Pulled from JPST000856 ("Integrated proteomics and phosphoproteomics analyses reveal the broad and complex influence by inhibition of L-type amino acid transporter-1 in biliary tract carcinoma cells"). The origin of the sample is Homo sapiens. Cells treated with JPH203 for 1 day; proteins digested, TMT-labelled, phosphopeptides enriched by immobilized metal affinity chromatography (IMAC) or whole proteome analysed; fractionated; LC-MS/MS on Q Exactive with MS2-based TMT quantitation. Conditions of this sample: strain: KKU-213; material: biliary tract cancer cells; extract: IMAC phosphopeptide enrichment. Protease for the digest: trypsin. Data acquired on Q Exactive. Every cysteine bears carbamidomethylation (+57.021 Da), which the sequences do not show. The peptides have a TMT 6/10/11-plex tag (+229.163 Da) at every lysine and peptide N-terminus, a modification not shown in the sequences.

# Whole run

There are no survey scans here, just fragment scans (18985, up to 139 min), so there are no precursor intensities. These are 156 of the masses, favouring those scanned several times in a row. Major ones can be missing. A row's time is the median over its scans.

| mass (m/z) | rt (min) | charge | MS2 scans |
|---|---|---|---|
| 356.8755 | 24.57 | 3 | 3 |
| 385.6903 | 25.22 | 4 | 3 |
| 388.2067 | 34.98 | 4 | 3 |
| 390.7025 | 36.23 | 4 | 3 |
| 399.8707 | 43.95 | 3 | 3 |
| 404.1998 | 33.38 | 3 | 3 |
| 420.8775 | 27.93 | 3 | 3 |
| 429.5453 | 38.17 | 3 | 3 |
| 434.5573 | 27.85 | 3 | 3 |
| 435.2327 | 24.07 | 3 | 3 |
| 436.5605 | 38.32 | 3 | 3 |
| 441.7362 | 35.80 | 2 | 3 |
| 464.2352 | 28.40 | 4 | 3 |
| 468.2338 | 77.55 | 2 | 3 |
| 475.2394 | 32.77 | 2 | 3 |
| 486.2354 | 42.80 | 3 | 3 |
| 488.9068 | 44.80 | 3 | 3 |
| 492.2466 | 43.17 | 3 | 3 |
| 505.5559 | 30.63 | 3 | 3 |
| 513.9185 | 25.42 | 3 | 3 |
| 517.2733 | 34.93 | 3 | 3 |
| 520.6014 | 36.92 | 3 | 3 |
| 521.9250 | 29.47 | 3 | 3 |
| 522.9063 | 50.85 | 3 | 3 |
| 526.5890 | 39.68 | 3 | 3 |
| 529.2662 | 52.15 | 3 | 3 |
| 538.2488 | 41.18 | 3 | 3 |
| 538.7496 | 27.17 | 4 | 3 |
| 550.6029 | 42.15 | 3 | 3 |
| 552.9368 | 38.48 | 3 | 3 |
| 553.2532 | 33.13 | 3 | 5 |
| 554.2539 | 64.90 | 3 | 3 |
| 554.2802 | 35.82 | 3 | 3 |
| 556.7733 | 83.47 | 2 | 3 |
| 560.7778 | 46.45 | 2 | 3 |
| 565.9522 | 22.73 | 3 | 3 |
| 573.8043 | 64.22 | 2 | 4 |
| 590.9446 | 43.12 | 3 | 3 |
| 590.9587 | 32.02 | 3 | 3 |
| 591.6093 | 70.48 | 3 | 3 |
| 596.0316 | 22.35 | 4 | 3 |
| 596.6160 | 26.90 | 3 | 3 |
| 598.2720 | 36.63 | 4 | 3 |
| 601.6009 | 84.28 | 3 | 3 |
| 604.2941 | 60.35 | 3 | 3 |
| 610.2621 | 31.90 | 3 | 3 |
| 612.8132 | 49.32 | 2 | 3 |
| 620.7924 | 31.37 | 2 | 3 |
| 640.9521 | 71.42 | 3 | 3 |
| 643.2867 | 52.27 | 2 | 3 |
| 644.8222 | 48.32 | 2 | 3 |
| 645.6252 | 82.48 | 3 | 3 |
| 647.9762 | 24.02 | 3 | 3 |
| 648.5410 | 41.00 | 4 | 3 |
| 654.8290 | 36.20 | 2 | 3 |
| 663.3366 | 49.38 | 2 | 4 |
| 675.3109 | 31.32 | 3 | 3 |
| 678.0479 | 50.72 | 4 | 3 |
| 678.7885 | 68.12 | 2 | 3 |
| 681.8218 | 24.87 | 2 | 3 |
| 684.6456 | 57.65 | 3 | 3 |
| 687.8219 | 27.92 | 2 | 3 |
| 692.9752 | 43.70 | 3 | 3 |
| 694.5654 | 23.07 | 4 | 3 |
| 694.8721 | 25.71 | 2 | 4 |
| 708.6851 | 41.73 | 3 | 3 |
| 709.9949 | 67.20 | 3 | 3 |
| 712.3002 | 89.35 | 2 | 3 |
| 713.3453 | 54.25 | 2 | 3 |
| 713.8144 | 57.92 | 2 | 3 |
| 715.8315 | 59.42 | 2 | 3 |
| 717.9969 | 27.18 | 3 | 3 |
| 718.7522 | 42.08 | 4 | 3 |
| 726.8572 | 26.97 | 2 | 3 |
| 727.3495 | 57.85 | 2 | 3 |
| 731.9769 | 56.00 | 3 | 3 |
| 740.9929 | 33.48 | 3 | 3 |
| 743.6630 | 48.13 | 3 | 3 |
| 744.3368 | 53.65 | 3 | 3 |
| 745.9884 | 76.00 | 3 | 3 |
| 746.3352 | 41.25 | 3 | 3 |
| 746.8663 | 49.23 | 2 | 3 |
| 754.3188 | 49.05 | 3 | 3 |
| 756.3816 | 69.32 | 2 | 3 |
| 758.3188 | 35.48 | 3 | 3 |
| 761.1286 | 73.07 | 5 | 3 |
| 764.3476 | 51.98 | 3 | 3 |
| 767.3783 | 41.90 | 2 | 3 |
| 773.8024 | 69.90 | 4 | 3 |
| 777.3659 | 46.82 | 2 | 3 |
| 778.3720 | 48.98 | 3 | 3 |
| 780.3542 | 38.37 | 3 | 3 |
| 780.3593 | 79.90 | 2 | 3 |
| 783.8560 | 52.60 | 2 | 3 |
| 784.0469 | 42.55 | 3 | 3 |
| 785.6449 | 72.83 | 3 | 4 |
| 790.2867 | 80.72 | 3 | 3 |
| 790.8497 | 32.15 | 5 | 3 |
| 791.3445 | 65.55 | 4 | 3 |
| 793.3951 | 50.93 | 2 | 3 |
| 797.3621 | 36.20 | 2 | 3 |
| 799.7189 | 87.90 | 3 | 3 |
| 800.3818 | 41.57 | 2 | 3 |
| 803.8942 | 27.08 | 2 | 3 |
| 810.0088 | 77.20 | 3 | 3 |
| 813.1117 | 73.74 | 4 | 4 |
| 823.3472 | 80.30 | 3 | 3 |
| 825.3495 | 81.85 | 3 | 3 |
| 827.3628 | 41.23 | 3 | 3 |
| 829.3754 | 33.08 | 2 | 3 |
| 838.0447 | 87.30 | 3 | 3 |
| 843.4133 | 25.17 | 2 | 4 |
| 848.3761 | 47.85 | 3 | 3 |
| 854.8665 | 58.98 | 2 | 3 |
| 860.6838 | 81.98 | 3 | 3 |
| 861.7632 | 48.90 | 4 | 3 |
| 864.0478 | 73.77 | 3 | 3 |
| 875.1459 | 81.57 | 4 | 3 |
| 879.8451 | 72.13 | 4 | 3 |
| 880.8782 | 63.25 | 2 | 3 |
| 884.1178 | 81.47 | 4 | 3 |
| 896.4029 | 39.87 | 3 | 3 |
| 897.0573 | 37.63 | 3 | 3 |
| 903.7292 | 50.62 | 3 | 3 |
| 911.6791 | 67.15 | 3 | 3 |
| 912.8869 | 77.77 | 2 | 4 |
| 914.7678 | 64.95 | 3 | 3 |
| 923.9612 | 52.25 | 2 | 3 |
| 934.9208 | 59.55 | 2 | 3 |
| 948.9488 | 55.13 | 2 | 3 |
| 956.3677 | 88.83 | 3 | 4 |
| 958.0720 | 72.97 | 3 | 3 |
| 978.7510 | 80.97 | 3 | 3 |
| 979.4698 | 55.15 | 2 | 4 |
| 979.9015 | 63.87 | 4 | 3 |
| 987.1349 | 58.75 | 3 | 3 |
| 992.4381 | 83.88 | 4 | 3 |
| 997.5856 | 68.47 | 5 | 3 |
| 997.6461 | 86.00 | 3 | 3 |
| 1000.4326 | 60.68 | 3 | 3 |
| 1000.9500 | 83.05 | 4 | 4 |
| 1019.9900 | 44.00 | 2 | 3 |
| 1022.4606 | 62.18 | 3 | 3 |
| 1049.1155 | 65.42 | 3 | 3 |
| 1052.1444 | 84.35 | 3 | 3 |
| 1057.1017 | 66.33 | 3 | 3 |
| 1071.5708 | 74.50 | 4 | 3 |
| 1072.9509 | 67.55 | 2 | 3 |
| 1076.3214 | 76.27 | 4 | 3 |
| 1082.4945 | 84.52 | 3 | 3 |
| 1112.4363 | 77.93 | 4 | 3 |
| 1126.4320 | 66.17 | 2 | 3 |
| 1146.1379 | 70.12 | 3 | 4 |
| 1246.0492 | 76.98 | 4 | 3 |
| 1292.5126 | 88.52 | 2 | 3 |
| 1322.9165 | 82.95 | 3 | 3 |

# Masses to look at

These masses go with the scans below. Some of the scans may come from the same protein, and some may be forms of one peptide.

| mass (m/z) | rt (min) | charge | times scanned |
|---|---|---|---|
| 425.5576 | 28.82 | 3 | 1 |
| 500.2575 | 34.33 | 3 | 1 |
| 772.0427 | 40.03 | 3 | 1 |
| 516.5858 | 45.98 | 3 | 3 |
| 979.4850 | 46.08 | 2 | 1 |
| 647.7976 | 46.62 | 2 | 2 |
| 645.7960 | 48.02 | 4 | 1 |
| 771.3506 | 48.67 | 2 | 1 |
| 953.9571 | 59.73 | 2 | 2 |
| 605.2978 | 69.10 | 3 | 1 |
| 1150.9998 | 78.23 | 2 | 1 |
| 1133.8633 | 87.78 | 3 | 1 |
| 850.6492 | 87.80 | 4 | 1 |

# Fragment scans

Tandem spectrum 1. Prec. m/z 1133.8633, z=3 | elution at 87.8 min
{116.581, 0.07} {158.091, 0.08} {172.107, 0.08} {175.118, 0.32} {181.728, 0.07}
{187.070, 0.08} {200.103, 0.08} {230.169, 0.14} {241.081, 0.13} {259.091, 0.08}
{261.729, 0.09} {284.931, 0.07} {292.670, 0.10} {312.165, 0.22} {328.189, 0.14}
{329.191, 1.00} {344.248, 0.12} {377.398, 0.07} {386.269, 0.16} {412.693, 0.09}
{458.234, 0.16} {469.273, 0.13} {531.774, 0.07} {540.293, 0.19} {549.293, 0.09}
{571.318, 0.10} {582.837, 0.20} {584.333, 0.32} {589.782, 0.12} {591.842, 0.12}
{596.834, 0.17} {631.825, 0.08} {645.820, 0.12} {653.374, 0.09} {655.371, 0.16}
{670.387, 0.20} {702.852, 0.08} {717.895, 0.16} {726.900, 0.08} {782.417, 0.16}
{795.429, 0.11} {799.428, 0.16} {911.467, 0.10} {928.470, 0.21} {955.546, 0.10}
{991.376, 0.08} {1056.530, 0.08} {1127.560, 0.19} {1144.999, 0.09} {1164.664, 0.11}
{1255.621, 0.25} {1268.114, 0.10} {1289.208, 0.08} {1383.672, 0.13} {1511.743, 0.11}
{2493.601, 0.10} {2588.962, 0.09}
Annotation: y1 = 175.118, y3 = 329.191, y4 = 458.234, y5 = 571.318, y6 = 670.387, y7 = 799.428, y8 = 928.470, y9 = 1056.530, y10 = 1127.560, y12 = 1255.621, y14 = 1383.672, y16 = 1511.743, b1 = 386.269, b5(2+) = 412.693, b6 = 991.376, y1-NH3 = 158.091, y3-NH3 = 312.165, b3-H3PO4 = 584.333, b3-H3PO4(2+) = 292.670, b4-H3PO4 = 655.371, b4-H3PO4(2+) = 328.189, b11-H3PO4(2+) = 645.820, int(AQ-CO) = 172.107, int(EG) = 187.070, int(AQ) = 200.103, int(EE-H2O) = 241.081, int(EE) = 259.091, intact tag = 230.169
ID: RES(+79.97)AAS(+79.97)GLGGLLEEEGAGAGAAQEEVLEPGR
Certainty: 99%
Lower-ranked matches: none

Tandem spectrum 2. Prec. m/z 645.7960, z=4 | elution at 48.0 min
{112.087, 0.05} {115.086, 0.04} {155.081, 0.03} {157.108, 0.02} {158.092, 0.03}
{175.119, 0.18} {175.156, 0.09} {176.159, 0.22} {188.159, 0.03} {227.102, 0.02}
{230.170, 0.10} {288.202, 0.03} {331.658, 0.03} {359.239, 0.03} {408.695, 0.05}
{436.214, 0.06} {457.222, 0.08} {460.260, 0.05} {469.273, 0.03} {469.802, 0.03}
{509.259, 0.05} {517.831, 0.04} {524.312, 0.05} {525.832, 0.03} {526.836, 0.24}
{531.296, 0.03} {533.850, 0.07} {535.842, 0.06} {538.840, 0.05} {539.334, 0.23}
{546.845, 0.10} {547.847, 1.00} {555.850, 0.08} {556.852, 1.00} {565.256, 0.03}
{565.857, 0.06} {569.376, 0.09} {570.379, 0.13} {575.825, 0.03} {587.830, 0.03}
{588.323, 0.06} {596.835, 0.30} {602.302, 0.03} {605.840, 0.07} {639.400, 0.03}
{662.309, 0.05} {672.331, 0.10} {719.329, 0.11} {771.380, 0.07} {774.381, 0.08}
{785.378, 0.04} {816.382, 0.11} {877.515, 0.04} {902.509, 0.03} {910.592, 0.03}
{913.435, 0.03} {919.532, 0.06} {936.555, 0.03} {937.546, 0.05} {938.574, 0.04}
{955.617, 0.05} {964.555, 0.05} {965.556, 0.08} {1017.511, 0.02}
Annotation: y1 = 175.119, y4 = 436.214, y5 = 565.256, y6 = 662.309, y6(2+) = 331.658, y7 = 719.329, y8 = 816.382, y8(2+) = 408.695, y9 = 913.435, y9(2+) = 457.222, b2 = 460.260, b3 = 531.296, b5 = 774.381, b8(2+) = 602.302, y1-H2O = 157.108, y1-NH3 = 158.092, b10-H3PO4(2+) = 672.331, b12-H3PO4(2+) = 785.378, imm R-NH3 = 112.087, intact tag = 230.170
ID: TEAQDLCRAS(+79.97)PEPPGPESSSR
Certainty: 99%
Lower-ranked matches: none

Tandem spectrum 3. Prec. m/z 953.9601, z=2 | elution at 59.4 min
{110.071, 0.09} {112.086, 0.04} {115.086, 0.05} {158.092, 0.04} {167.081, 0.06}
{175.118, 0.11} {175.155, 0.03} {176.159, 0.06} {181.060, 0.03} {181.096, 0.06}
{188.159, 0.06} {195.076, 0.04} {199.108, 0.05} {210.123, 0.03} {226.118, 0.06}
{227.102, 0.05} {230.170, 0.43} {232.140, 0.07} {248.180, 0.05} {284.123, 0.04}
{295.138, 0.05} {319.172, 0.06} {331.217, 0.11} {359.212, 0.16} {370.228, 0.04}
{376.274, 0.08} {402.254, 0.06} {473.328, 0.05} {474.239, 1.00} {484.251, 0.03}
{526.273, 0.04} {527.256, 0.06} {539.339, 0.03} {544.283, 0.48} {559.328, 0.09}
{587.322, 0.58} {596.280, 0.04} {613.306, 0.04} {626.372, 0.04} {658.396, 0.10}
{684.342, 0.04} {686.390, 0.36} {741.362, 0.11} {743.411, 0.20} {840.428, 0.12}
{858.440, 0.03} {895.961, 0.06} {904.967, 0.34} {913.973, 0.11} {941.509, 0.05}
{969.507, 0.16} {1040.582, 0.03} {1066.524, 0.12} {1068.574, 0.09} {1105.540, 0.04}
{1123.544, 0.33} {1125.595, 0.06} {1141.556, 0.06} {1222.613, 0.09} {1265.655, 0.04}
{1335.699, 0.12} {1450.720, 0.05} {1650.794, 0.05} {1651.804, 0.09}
Annotation: y1 = 175.118, y2 = 232.140, y3 = 319.172, y5 = 544.283, b1 = 359.212, b2 = 474.239, b3 = 587.322, b4 = 686.390, b5 = 743.411, b7 = 969.507, b8 = 1068.574, b9 = 1125.595, y1-NH3 = 158.092, y5-H2O = 526.273, y5-NH3 = 527.256, y6-H3PO4 = 613.306, y7-H3PO4 = 684.342, y8-H3PO4 = 741.362, y9-H3PO4 = 840.428, y11-H3PO4 = 1066.524, y12-H3PO4 = 1123.544, y13-H3PO4 = 1222.613, y14-H3PO4 = 1335.699, y15-H3PO4 = 1450.720, b11-H3PO4 = 1265.655, a1 = 331.217, a3 = 559.328, a4 = 658.396, a7 = 941.509, a8 = 1040.582, p-H3PO4(2+) = 904.967, int(PE-CO) = 199.108, int(PQ) = 226.118, int(PE) = 227.102, int(GPE) = 284.123, imm R-NH3 = 112.086, intact tag = 230.170
ID: EDLVGPEVGAS(+79.97)PQSGR
Certainty: 99%
Lower-ranked matches: none

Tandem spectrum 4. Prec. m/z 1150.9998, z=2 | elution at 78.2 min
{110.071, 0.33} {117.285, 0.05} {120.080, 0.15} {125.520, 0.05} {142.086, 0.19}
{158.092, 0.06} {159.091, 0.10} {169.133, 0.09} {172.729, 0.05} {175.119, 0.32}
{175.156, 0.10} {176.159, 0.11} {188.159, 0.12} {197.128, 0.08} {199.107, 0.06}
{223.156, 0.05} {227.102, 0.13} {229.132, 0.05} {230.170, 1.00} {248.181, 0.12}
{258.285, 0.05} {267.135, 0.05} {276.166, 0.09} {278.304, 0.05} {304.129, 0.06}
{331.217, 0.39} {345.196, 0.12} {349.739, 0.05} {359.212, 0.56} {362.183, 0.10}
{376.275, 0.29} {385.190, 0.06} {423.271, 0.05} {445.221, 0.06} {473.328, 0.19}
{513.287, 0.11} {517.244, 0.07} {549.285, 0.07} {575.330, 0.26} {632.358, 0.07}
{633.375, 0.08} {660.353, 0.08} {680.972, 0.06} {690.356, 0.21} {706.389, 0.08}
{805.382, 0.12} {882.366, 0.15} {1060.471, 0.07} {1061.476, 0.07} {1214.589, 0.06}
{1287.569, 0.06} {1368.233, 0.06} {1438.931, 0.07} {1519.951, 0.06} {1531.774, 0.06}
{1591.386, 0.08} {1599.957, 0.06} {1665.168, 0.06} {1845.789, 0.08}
Annotation: y1 = 175.119, y2 = 276.166, y4 = 575.330, y5 = 690.356, y6 = 805.382, b1 = 359.212, b3 = 513.287, b4 = 660.353, b10 = 1214.589, y1-NH3 = 158.092, y3-NH3 = 445.221, y9-H3PO4 = 1060.471, a1 = 331.217, a4 = 632.358, imm F = 120.080, imm W = 159.091, intact tag = 230.170, y9-H3PO4+i = 1061.476
ID: EPGFEAGPEAS(+79.97)DDDLWTR
Certainty: 99%
Lower-ranked matches: none

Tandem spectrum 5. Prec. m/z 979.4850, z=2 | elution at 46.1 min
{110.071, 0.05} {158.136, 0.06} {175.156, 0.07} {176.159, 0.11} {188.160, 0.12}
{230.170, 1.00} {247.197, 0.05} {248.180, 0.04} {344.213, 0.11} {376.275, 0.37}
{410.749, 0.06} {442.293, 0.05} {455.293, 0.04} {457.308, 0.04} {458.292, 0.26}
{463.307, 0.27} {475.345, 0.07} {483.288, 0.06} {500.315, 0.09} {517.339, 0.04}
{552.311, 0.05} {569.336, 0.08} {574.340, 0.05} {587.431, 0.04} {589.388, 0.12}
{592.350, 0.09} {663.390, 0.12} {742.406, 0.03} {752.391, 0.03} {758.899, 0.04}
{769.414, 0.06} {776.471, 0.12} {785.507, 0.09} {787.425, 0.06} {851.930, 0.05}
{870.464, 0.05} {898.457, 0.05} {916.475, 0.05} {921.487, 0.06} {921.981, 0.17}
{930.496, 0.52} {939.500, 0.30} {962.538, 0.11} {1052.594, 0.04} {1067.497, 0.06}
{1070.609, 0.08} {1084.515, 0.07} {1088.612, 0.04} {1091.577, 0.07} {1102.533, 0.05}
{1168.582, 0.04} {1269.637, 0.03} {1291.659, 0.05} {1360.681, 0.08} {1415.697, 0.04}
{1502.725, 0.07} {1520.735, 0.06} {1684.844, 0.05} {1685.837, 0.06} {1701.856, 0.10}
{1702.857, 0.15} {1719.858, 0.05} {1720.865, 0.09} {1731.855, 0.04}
Annotation: y1 = 376.275, y2 = 463.307, y3 = 592.350, y4 = 663.390, y5 = 776.471, y7 = 962.538, y8 = 1091.577, y10 = 1291.659, b1 = 344.213, b2 = 500.315, y3-H2O = 574.340, y11-H3PO4 = 1360.681, y12-H3PO4(2+) = 758.899, b2-NH3 = 483.288, b3-H3PO4 = 569.336, b5-H3PO4 = 769.414, b6-H3PO4 = 898.457, b8-H3PO4 = 1084.515, p-H3PO4(2+) = 930.496, intact tag = 230.170
ID: NRS(+79.97)AEEGELAESK
Certainty: 99%
Lower-ranked matches: none

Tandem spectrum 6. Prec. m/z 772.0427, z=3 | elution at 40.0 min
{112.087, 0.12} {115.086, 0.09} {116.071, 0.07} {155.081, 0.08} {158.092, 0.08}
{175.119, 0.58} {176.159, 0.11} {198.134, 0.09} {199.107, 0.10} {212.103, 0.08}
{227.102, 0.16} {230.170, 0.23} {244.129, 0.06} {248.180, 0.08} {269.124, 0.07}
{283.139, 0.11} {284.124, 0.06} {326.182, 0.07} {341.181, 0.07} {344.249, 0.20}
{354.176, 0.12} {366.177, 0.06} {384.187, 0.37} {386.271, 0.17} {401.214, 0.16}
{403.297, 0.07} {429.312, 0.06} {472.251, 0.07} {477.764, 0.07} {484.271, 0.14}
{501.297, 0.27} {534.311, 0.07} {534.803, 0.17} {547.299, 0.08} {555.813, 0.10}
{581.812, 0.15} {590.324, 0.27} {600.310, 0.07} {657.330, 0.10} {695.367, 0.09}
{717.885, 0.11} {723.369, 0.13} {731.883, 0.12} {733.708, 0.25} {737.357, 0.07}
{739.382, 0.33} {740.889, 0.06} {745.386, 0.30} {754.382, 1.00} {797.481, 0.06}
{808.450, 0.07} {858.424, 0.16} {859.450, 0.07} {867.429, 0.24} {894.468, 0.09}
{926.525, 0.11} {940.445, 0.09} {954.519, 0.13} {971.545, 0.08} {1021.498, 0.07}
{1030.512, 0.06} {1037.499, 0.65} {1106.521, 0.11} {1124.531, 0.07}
Annotation: y1 = 175.119, y3 = 401.214, y4 = 472.251, y6 = 600.310, y7 = 657.330, y8 = 754.382, y10 = 940.445, y11 = 1037.499, b1 = 386.271, b2 = 501.297, b7 = 954.519, b7(2+) = 477.764, b8(2+) = 555.813, y1-NH3 = 158.092, y3-NH3 = 384.187, y8-NH3 = 737.357, y12-H3PO4 = 1106.521, y18-H3PO4(2+) = 858.424, b2-NH3 = 484.271, b5-NH3 = 695.367, b6-NH3 = 808.450, b8-NH3(2+) = 547.299, b9-H3PO4(2+) = 590.324, b12-H3PO4(2+) = 731.883, a7 = 926.525, p-H3PO4(3+) = 739.382, int(GP) = 155.081, int(EP-CO) = 199.107, int(GPG) = 212.103, int(EP) = 227.102, int(PGGA) = 283.139, int(PGE) = 284.124, int(PGGAA) = 354.176, imm R-NH3 = 112.087, intact tag = 230.170
ID: RDGPGLERS(+79.97)PGEPGGAAPER
Certainty: 99%
Lower-ranked matches: none

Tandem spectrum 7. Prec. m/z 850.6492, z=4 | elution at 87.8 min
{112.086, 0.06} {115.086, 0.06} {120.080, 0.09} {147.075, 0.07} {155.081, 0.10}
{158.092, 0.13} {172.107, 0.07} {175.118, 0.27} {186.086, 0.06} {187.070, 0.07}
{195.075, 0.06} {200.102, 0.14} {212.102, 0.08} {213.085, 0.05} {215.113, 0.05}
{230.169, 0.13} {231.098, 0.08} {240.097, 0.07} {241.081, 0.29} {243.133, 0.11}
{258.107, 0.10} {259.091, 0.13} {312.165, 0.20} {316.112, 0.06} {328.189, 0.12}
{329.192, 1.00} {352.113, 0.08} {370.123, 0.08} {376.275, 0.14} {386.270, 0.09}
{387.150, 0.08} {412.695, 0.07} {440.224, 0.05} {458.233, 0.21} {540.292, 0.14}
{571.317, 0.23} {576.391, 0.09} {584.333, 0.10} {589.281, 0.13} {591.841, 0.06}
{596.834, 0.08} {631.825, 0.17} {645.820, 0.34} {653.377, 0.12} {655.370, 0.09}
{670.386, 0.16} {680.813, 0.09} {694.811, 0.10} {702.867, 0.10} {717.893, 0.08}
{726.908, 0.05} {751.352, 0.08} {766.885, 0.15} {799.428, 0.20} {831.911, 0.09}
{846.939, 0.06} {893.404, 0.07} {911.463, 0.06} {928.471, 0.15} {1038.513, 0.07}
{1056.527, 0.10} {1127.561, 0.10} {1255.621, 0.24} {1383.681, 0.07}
Same neutral mass as scan 1, at another charge and at about the same time. Recurring here: that scan's y5, y6, y7, y8, y9, y10, y12 and y14.
Annotation: y1 = 175.118, y3 = 329.192, y4 = 458.233, y5 = 571.317, y6 = 670.386, y7 = 799.428, y8 = 928.471, y9 = 1056.527, y10 = 1127.561, y12 = 1255.621, y14 = 1383.681, b1 = 386.270, b5(2+) = 412.695, b11(2+) = 694.811, b12(2+) = 751.352, y1-NH3 = 158.092, y2-NH3 = 215.113, y3-NH3 = 312.165, y4-H2O = 440.224, y9-H2O = 1038.513, b3-H3PO4 = 584.333, b4-H3PO4 = 655.370, b4-H3PO4(2+) = 328.189, b6-H3PO4 = 893.404, b10-H3PO4(2+) = 589.281, b11-H3PO4(2+) = 645.820, b13-H3PO4(2+) = 766.885, int(PG) = 155.081, int(AQ-CO) = 172.107, int(GAG) = 186.086, int(EG) = 187.070, int(AQ) = 200.102, int(EE-CO) = 231.098, int(QE-H2O) = 240.097, int(EE-H2O) = 241.081, int(LE) = 243.133, int(QE) = 258.107, int(EE) = 259.091, int(EEG) = 316.112, int(QEE) = 387.150, imm R-NH3 = 112.086, intact tag = 230.169
ID: RES(+79.97)AAS(+79.97)GLGGLLEEEGAGAGAAQEEVLEPGR
Certainty: 99%
Lower-ranked matches: none

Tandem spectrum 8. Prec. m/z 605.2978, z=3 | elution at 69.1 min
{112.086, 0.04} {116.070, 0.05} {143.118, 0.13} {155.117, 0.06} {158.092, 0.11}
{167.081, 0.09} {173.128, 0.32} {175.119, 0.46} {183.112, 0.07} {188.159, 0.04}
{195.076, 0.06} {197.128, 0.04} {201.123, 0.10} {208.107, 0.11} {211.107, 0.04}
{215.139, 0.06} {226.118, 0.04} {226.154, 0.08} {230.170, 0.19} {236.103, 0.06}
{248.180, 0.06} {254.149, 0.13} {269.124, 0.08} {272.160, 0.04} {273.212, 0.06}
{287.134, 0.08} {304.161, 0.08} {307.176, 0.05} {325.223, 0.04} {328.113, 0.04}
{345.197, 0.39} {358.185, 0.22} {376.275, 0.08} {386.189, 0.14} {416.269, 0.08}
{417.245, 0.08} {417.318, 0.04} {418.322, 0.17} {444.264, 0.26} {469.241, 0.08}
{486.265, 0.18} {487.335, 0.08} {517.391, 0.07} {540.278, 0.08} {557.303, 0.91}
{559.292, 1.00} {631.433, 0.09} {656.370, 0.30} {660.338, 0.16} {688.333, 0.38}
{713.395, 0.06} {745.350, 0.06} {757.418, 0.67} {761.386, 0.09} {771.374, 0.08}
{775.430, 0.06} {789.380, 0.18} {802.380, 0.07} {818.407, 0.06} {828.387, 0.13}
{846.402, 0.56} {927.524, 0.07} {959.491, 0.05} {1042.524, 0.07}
Annotation: y1 = 175.119, y2 = 304.161, y3 = 417.245, b1 = 345.197, b2 = 444.264, b3 = 559.292, b4 = 688.333, b5 = 789.380, b6 = 846.402, b7 = 959.491, y1-NH3 = 158.092, y2-NH3 = 287.134, y4-H3PO4 = 486.265, y5-H3PO4 = 557.303, y6-H3PO4 = 656.370, y7-H3PO4 = 757.418, y9-H3PO4 = 927.524, b5-H2O = 771.374, b6-H2O = 828.387, b8-H2O = 1042.524, a2 = 416.269, a4 = 660.338, a5 = 761.386, a6 = 818.407, int(TV-CO) = 173.128, int(TV-H2O) = 183.112, int(IT-H2O) = 197.128, int(TV) = 201.123, int(IT) = 215.139, int(TGI-H2O) = 254.149, int(TGI) = 272.160, imm R-NH3 = 112.086, intact tag = 230.170
ID: DVDETGITVAS(+79.97)LER
Certainty: 99%
Lower-ranked matches: none

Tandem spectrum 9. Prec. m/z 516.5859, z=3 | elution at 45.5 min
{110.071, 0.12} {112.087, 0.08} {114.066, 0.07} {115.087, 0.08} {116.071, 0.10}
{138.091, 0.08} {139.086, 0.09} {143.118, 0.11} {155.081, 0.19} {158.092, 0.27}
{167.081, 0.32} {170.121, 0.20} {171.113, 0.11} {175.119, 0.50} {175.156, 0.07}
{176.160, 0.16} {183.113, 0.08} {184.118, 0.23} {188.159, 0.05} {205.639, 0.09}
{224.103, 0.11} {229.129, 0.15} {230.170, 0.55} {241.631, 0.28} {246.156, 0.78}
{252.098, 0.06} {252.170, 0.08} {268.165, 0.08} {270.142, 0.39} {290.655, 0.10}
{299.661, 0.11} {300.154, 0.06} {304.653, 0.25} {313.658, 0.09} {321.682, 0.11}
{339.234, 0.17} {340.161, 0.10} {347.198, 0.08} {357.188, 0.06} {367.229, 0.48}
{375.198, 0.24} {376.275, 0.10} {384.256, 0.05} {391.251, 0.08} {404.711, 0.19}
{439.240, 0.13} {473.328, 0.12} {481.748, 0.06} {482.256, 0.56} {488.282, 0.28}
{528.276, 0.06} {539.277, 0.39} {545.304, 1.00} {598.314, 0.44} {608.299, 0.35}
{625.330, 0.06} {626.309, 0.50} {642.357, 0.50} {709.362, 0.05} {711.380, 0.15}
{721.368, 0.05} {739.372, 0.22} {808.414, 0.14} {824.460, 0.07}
Annotation: y1 = 175.119, y2 = 246.156, y3 = 375.198, y4 = 488.282, y5 = 545.304, y6 = 642.357, y6(2+) = 321.682, b1 = 367.229, b1(2+) = 184.118, b2 = 482.256, b2(2+) = 241.631, b3 = 539.277, b3(2+) = 270.142, y1-NH3 = 158.092, y2-NH3 = 229.129, y3-H2O = 357.188, y5-NH3 = 528.276, y6-NH3 = 625.330, y7-H2O = 711.380, y8-H2O = 824.460, b4-H3PO4 = 608.299, b4-H3PO4(2+) = 304.653, b6-H3PO4 = 808.414, b6-H3PO4(2+) = 404.711, b8-H3PO4(2+) = 481.748, a1 = 339.234, int(GL-CO) = 143.118, int(PG) = 155.081, int(GL) = 171.113, int(PGL) = 268.165, int(GLE) = 300.154, imm H = 110.071, imm R-NH3 = 112.087, intact tag = 230.170
ID: HN(+0.98)GS(+79.97)LSPGLEAR
Certainty: 90%
Lower-ranked matches: none

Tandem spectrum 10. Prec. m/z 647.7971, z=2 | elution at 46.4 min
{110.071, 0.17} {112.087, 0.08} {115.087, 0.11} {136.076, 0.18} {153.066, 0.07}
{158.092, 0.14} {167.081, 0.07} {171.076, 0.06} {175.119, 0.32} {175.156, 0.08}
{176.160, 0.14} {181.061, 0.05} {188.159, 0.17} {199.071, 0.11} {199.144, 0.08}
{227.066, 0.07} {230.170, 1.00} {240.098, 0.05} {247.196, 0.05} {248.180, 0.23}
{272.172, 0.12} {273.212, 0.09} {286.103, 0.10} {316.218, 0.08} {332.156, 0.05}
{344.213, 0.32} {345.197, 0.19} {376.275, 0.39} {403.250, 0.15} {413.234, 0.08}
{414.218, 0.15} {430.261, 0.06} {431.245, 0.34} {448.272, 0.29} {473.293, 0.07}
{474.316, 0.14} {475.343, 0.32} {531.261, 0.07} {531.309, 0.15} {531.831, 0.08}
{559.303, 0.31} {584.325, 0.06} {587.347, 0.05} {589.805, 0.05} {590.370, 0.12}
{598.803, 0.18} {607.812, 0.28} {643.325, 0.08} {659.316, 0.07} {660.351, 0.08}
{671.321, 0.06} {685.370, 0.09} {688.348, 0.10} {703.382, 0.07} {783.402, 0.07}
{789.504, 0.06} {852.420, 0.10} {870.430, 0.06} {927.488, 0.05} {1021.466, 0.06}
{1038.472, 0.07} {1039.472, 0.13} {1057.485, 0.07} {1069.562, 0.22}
Annotation: y1 = 175.119, y7 = 783.402, b1 = 345.197, y1-NH3 = 158.092, y3-NH3 = 332.156, y8-H3PO4 = 852.420, b2-H3PO4 = 414.218, b4-H3PO4 = 584.325, b5-H3PO4 = 685.370, p-H3PO4(2+) = 598.803, imm R-NH3 = 112.087, imm Y = 136.076, intact tag = 230.170
ID: DS(+79.97)LGTYSSR
Certainty: 98%
Lower-ranked matches: none

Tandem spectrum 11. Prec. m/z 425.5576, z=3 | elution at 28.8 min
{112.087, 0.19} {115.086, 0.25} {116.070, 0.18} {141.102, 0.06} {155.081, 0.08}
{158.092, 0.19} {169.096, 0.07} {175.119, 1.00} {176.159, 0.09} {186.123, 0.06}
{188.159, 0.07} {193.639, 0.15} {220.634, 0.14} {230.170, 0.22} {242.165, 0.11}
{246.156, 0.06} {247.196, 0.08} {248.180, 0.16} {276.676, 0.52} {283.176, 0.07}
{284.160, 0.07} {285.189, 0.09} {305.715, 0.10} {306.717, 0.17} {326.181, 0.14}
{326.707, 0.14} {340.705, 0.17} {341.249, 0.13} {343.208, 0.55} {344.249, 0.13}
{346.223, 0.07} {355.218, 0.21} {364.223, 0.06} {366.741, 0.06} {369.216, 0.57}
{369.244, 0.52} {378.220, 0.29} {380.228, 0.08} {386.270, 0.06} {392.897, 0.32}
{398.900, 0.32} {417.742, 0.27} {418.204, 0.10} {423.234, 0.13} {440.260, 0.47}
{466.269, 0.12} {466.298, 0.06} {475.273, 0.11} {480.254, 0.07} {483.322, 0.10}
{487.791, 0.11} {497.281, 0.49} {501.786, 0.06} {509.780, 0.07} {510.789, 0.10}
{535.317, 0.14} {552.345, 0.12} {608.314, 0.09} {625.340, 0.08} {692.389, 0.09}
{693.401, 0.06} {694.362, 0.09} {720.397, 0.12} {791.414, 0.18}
Annotation: y1 = 175.119, y2 = 246.156, y3 = 343.208, y4 = 440.260, y4(2+) = 220.634, y5 = 497.281, y6 = 625.340, b1 = 386.270, b1(2+) = 193.639, b2 = 483.322, b2(2+) = 242.165, b5(2+) = 418.204, y1-NH3 = 158.092, y3-NH3 = 326.181, y4-NH3 = 423.234, y5-NH3 = 480.254, y6-NH3 = 608.314, y7-H3PO4 = 694.362, y8-H3PO4 = 791.414, b2-NH3 = 466.298, b3-H3PO4 = 552.345, b3-H3PO4(2+) = 276.676, b4-H3PO4(2+) = 340.705, b5-H3PO4(2+) = 369.216, b6-H3PO4(2+) = 417.742, b7-H3PO4(2+) = 466.269, b8-H3PO4(2+) = 501.786, p-H3PO4(3+) = 392.897, int(PA-CO) = 141.102, int(GP) = 155.081, int(PA) = 169.096, imm R-NH3 = 112.087, intact tag = 230.170
ID: RPS(+79.97)QGPPAR
Certainty: 99%
Lower-ranked matches: none

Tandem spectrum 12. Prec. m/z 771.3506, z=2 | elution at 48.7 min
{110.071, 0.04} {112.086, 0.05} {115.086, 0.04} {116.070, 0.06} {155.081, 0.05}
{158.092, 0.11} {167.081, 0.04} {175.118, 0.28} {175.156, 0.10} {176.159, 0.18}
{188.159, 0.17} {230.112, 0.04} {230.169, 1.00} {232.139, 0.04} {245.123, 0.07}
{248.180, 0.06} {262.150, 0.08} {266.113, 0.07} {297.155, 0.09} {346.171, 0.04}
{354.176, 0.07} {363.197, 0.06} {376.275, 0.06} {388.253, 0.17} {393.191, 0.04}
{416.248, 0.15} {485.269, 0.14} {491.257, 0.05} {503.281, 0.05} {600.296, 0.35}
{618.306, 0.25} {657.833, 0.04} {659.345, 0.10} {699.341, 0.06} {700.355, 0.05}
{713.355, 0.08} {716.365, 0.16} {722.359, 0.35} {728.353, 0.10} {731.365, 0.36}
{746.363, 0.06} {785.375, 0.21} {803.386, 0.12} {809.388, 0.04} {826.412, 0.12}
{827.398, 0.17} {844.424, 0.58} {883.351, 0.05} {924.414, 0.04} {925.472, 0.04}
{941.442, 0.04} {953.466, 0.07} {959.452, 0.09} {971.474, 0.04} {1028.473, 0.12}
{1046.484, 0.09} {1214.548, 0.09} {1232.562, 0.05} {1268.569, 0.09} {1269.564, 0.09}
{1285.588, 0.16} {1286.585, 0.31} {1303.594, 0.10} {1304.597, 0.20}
Annotation: y1 = 175.118, y2 = 262.150, y3 = 363.197, y4 = 491.257, y6 = 659.345, y7 = 716.365, y8 = 844.424, y9 = 959.452, b1 = 416.248, b5 = 883.351, y1-NH3 = 158.092, y2-NH3 = 245.123, y3-NH3 = 346.171, y7-NH3 = 699.341, y8-H2O = 826.412, y8-NH3 = 827.398, y9-H2O = 941.442, y10-H3PO4 = 1028.473, b2-H3PO4 = 485.269, b3-H3PO4 = 600.296, b4-H3PO4 = 728.353, b5-H3PO4 = 785.375, b7-H3PO4 = 953.466, a1 = 388.253, p-H3PO4(2+) = 722.359, int(GP) = 155.081, int(QT) = 230.112, int(PAQ) = 297.155, int(QGPA) = 354.176, imm R-NH3 = 112.086, intact tag = 230.169
ID: WS(+79.97)DQGPAQTSR
Certainty: 99%
Lower-ranked matches: none

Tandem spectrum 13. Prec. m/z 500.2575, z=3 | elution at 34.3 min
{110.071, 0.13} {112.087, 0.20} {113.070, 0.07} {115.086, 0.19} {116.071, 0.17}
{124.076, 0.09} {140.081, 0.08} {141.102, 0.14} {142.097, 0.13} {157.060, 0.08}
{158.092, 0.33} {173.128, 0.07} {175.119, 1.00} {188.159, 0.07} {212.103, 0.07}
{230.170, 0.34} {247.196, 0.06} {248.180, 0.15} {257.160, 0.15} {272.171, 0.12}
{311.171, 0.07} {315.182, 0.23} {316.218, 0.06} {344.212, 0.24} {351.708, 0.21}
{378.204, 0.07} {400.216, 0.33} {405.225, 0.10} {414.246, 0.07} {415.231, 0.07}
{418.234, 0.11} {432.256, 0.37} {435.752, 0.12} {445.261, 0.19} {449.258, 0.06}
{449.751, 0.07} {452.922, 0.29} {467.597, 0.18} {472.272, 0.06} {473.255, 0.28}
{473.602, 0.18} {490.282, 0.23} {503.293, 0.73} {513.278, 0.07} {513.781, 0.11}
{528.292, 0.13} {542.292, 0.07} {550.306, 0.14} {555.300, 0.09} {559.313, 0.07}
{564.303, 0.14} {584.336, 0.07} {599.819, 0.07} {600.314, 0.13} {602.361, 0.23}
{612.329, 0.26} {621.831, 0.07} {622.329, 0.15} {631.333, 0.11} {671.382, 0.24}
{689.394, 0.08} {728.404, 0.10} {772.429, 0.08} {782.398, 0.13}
Annotation: y1 = 175.119, y4 = 432.256, y5 = 503.293, y6 = 602.361, y7 = 689.394, b1 = 344.212, b2 = 473.255, b3(2+) = 315.182, y1-NH3 = 158.092, y2-NH3 = 257.160, y4-H2O = 414.246, y4-NH3 = 415.231, y7-H2O = 671.382, y8-H3PO4 = 772.429, b3-NH3 = 612.329, b5-H3PO4(2+) = 400.216, b6-H3PO4(2+) = 449.751, b8-H3PO4(2+) = 513.781, b9-H3PO4(2+) = 564.303, a1 = 316.218, a2 = 445.261, p-H3PO4(3+) = 467.597, imm R-NH3 = 112.087, intact tag = 230.170
ID: NERT(+79.97)SVAGTVR
Certainty: 55%
Lower-ranked matches: NERTS(+79.97)VAGTVR (prob. 45%)
Positional isomers that this scan does not fully resolve.

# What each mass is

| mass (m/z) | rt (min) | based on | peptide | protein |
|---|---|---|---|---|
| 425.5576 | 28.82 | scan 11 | RPS(+79.97)QGPPAR | TNKS1BP1 |
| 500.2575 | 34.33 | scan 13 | NERT(+79.97)SVAGTVR (site uncertain) | SIRT1 |
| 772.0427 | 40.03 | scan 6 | RDGPGLERS(+79.97)PGEPGGAAPER | SIRT1 |
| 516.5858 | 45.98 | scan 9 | HN(+0.98)GS(+79.97)LSPGLEAR | TNKS1BP1 |
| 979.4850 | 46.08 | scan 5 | NRS(+79.97)AEEGELAESK | TNKS1BP1 |
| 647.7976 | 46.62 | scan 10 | DS(+79.97)LGTYSSR | TNKS1BP1 |
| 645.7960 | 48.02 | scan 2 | TEAQDLCRAS(+79.97)PEPPGPESSSR | TNKS1BP1 |
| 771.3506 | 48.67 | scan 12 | WS(+79.97)DQGPAQTSR | TNKS1BP1 |
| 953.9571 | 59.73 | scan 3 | EDLVGPEVGAS(+79.97)PQSGR | RALGPS2 |
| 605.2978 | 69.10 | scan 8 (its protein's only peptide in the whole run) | DVDETGITVAS(+79.97)LER | ZC3H15 (rests on one peptide) |
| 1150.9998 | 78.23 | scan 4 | EPGFEAGPEAS(+79.97)DDDLWTR | TNRC18 |
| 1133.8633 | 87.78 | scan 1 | RES(+79.97)AAS(+79.97)GLGGLLEEEGAGAGAAQEEVLEPGR | TNKS1BP1 |
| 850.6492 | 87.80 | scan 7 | RES(+79.97)AAS(+79.97)GLGGLLEEEGAGAGAAQEEVLEPGR | TNKS1BP1 |

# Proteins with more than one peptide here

- Scans 1, 2, 5, 7, 9, 10, 11 and 12: 7 peptides of 182 kDa tankyrase-1-binding protein (TNKS1BP1, Q9C0C2). These scans cover residues 663-683, 871-879, 1380-1391, 1471-1501, 1532-1551 and 1664-1676 of its 1729 residues.
- Scans 6 and 13: 2 peptides of NAD-dependent protein deacetylase sirtuin-1 (SIRT1, Q96EB6). These scans cover residues 39-58 and 611-621 of its 747 residues.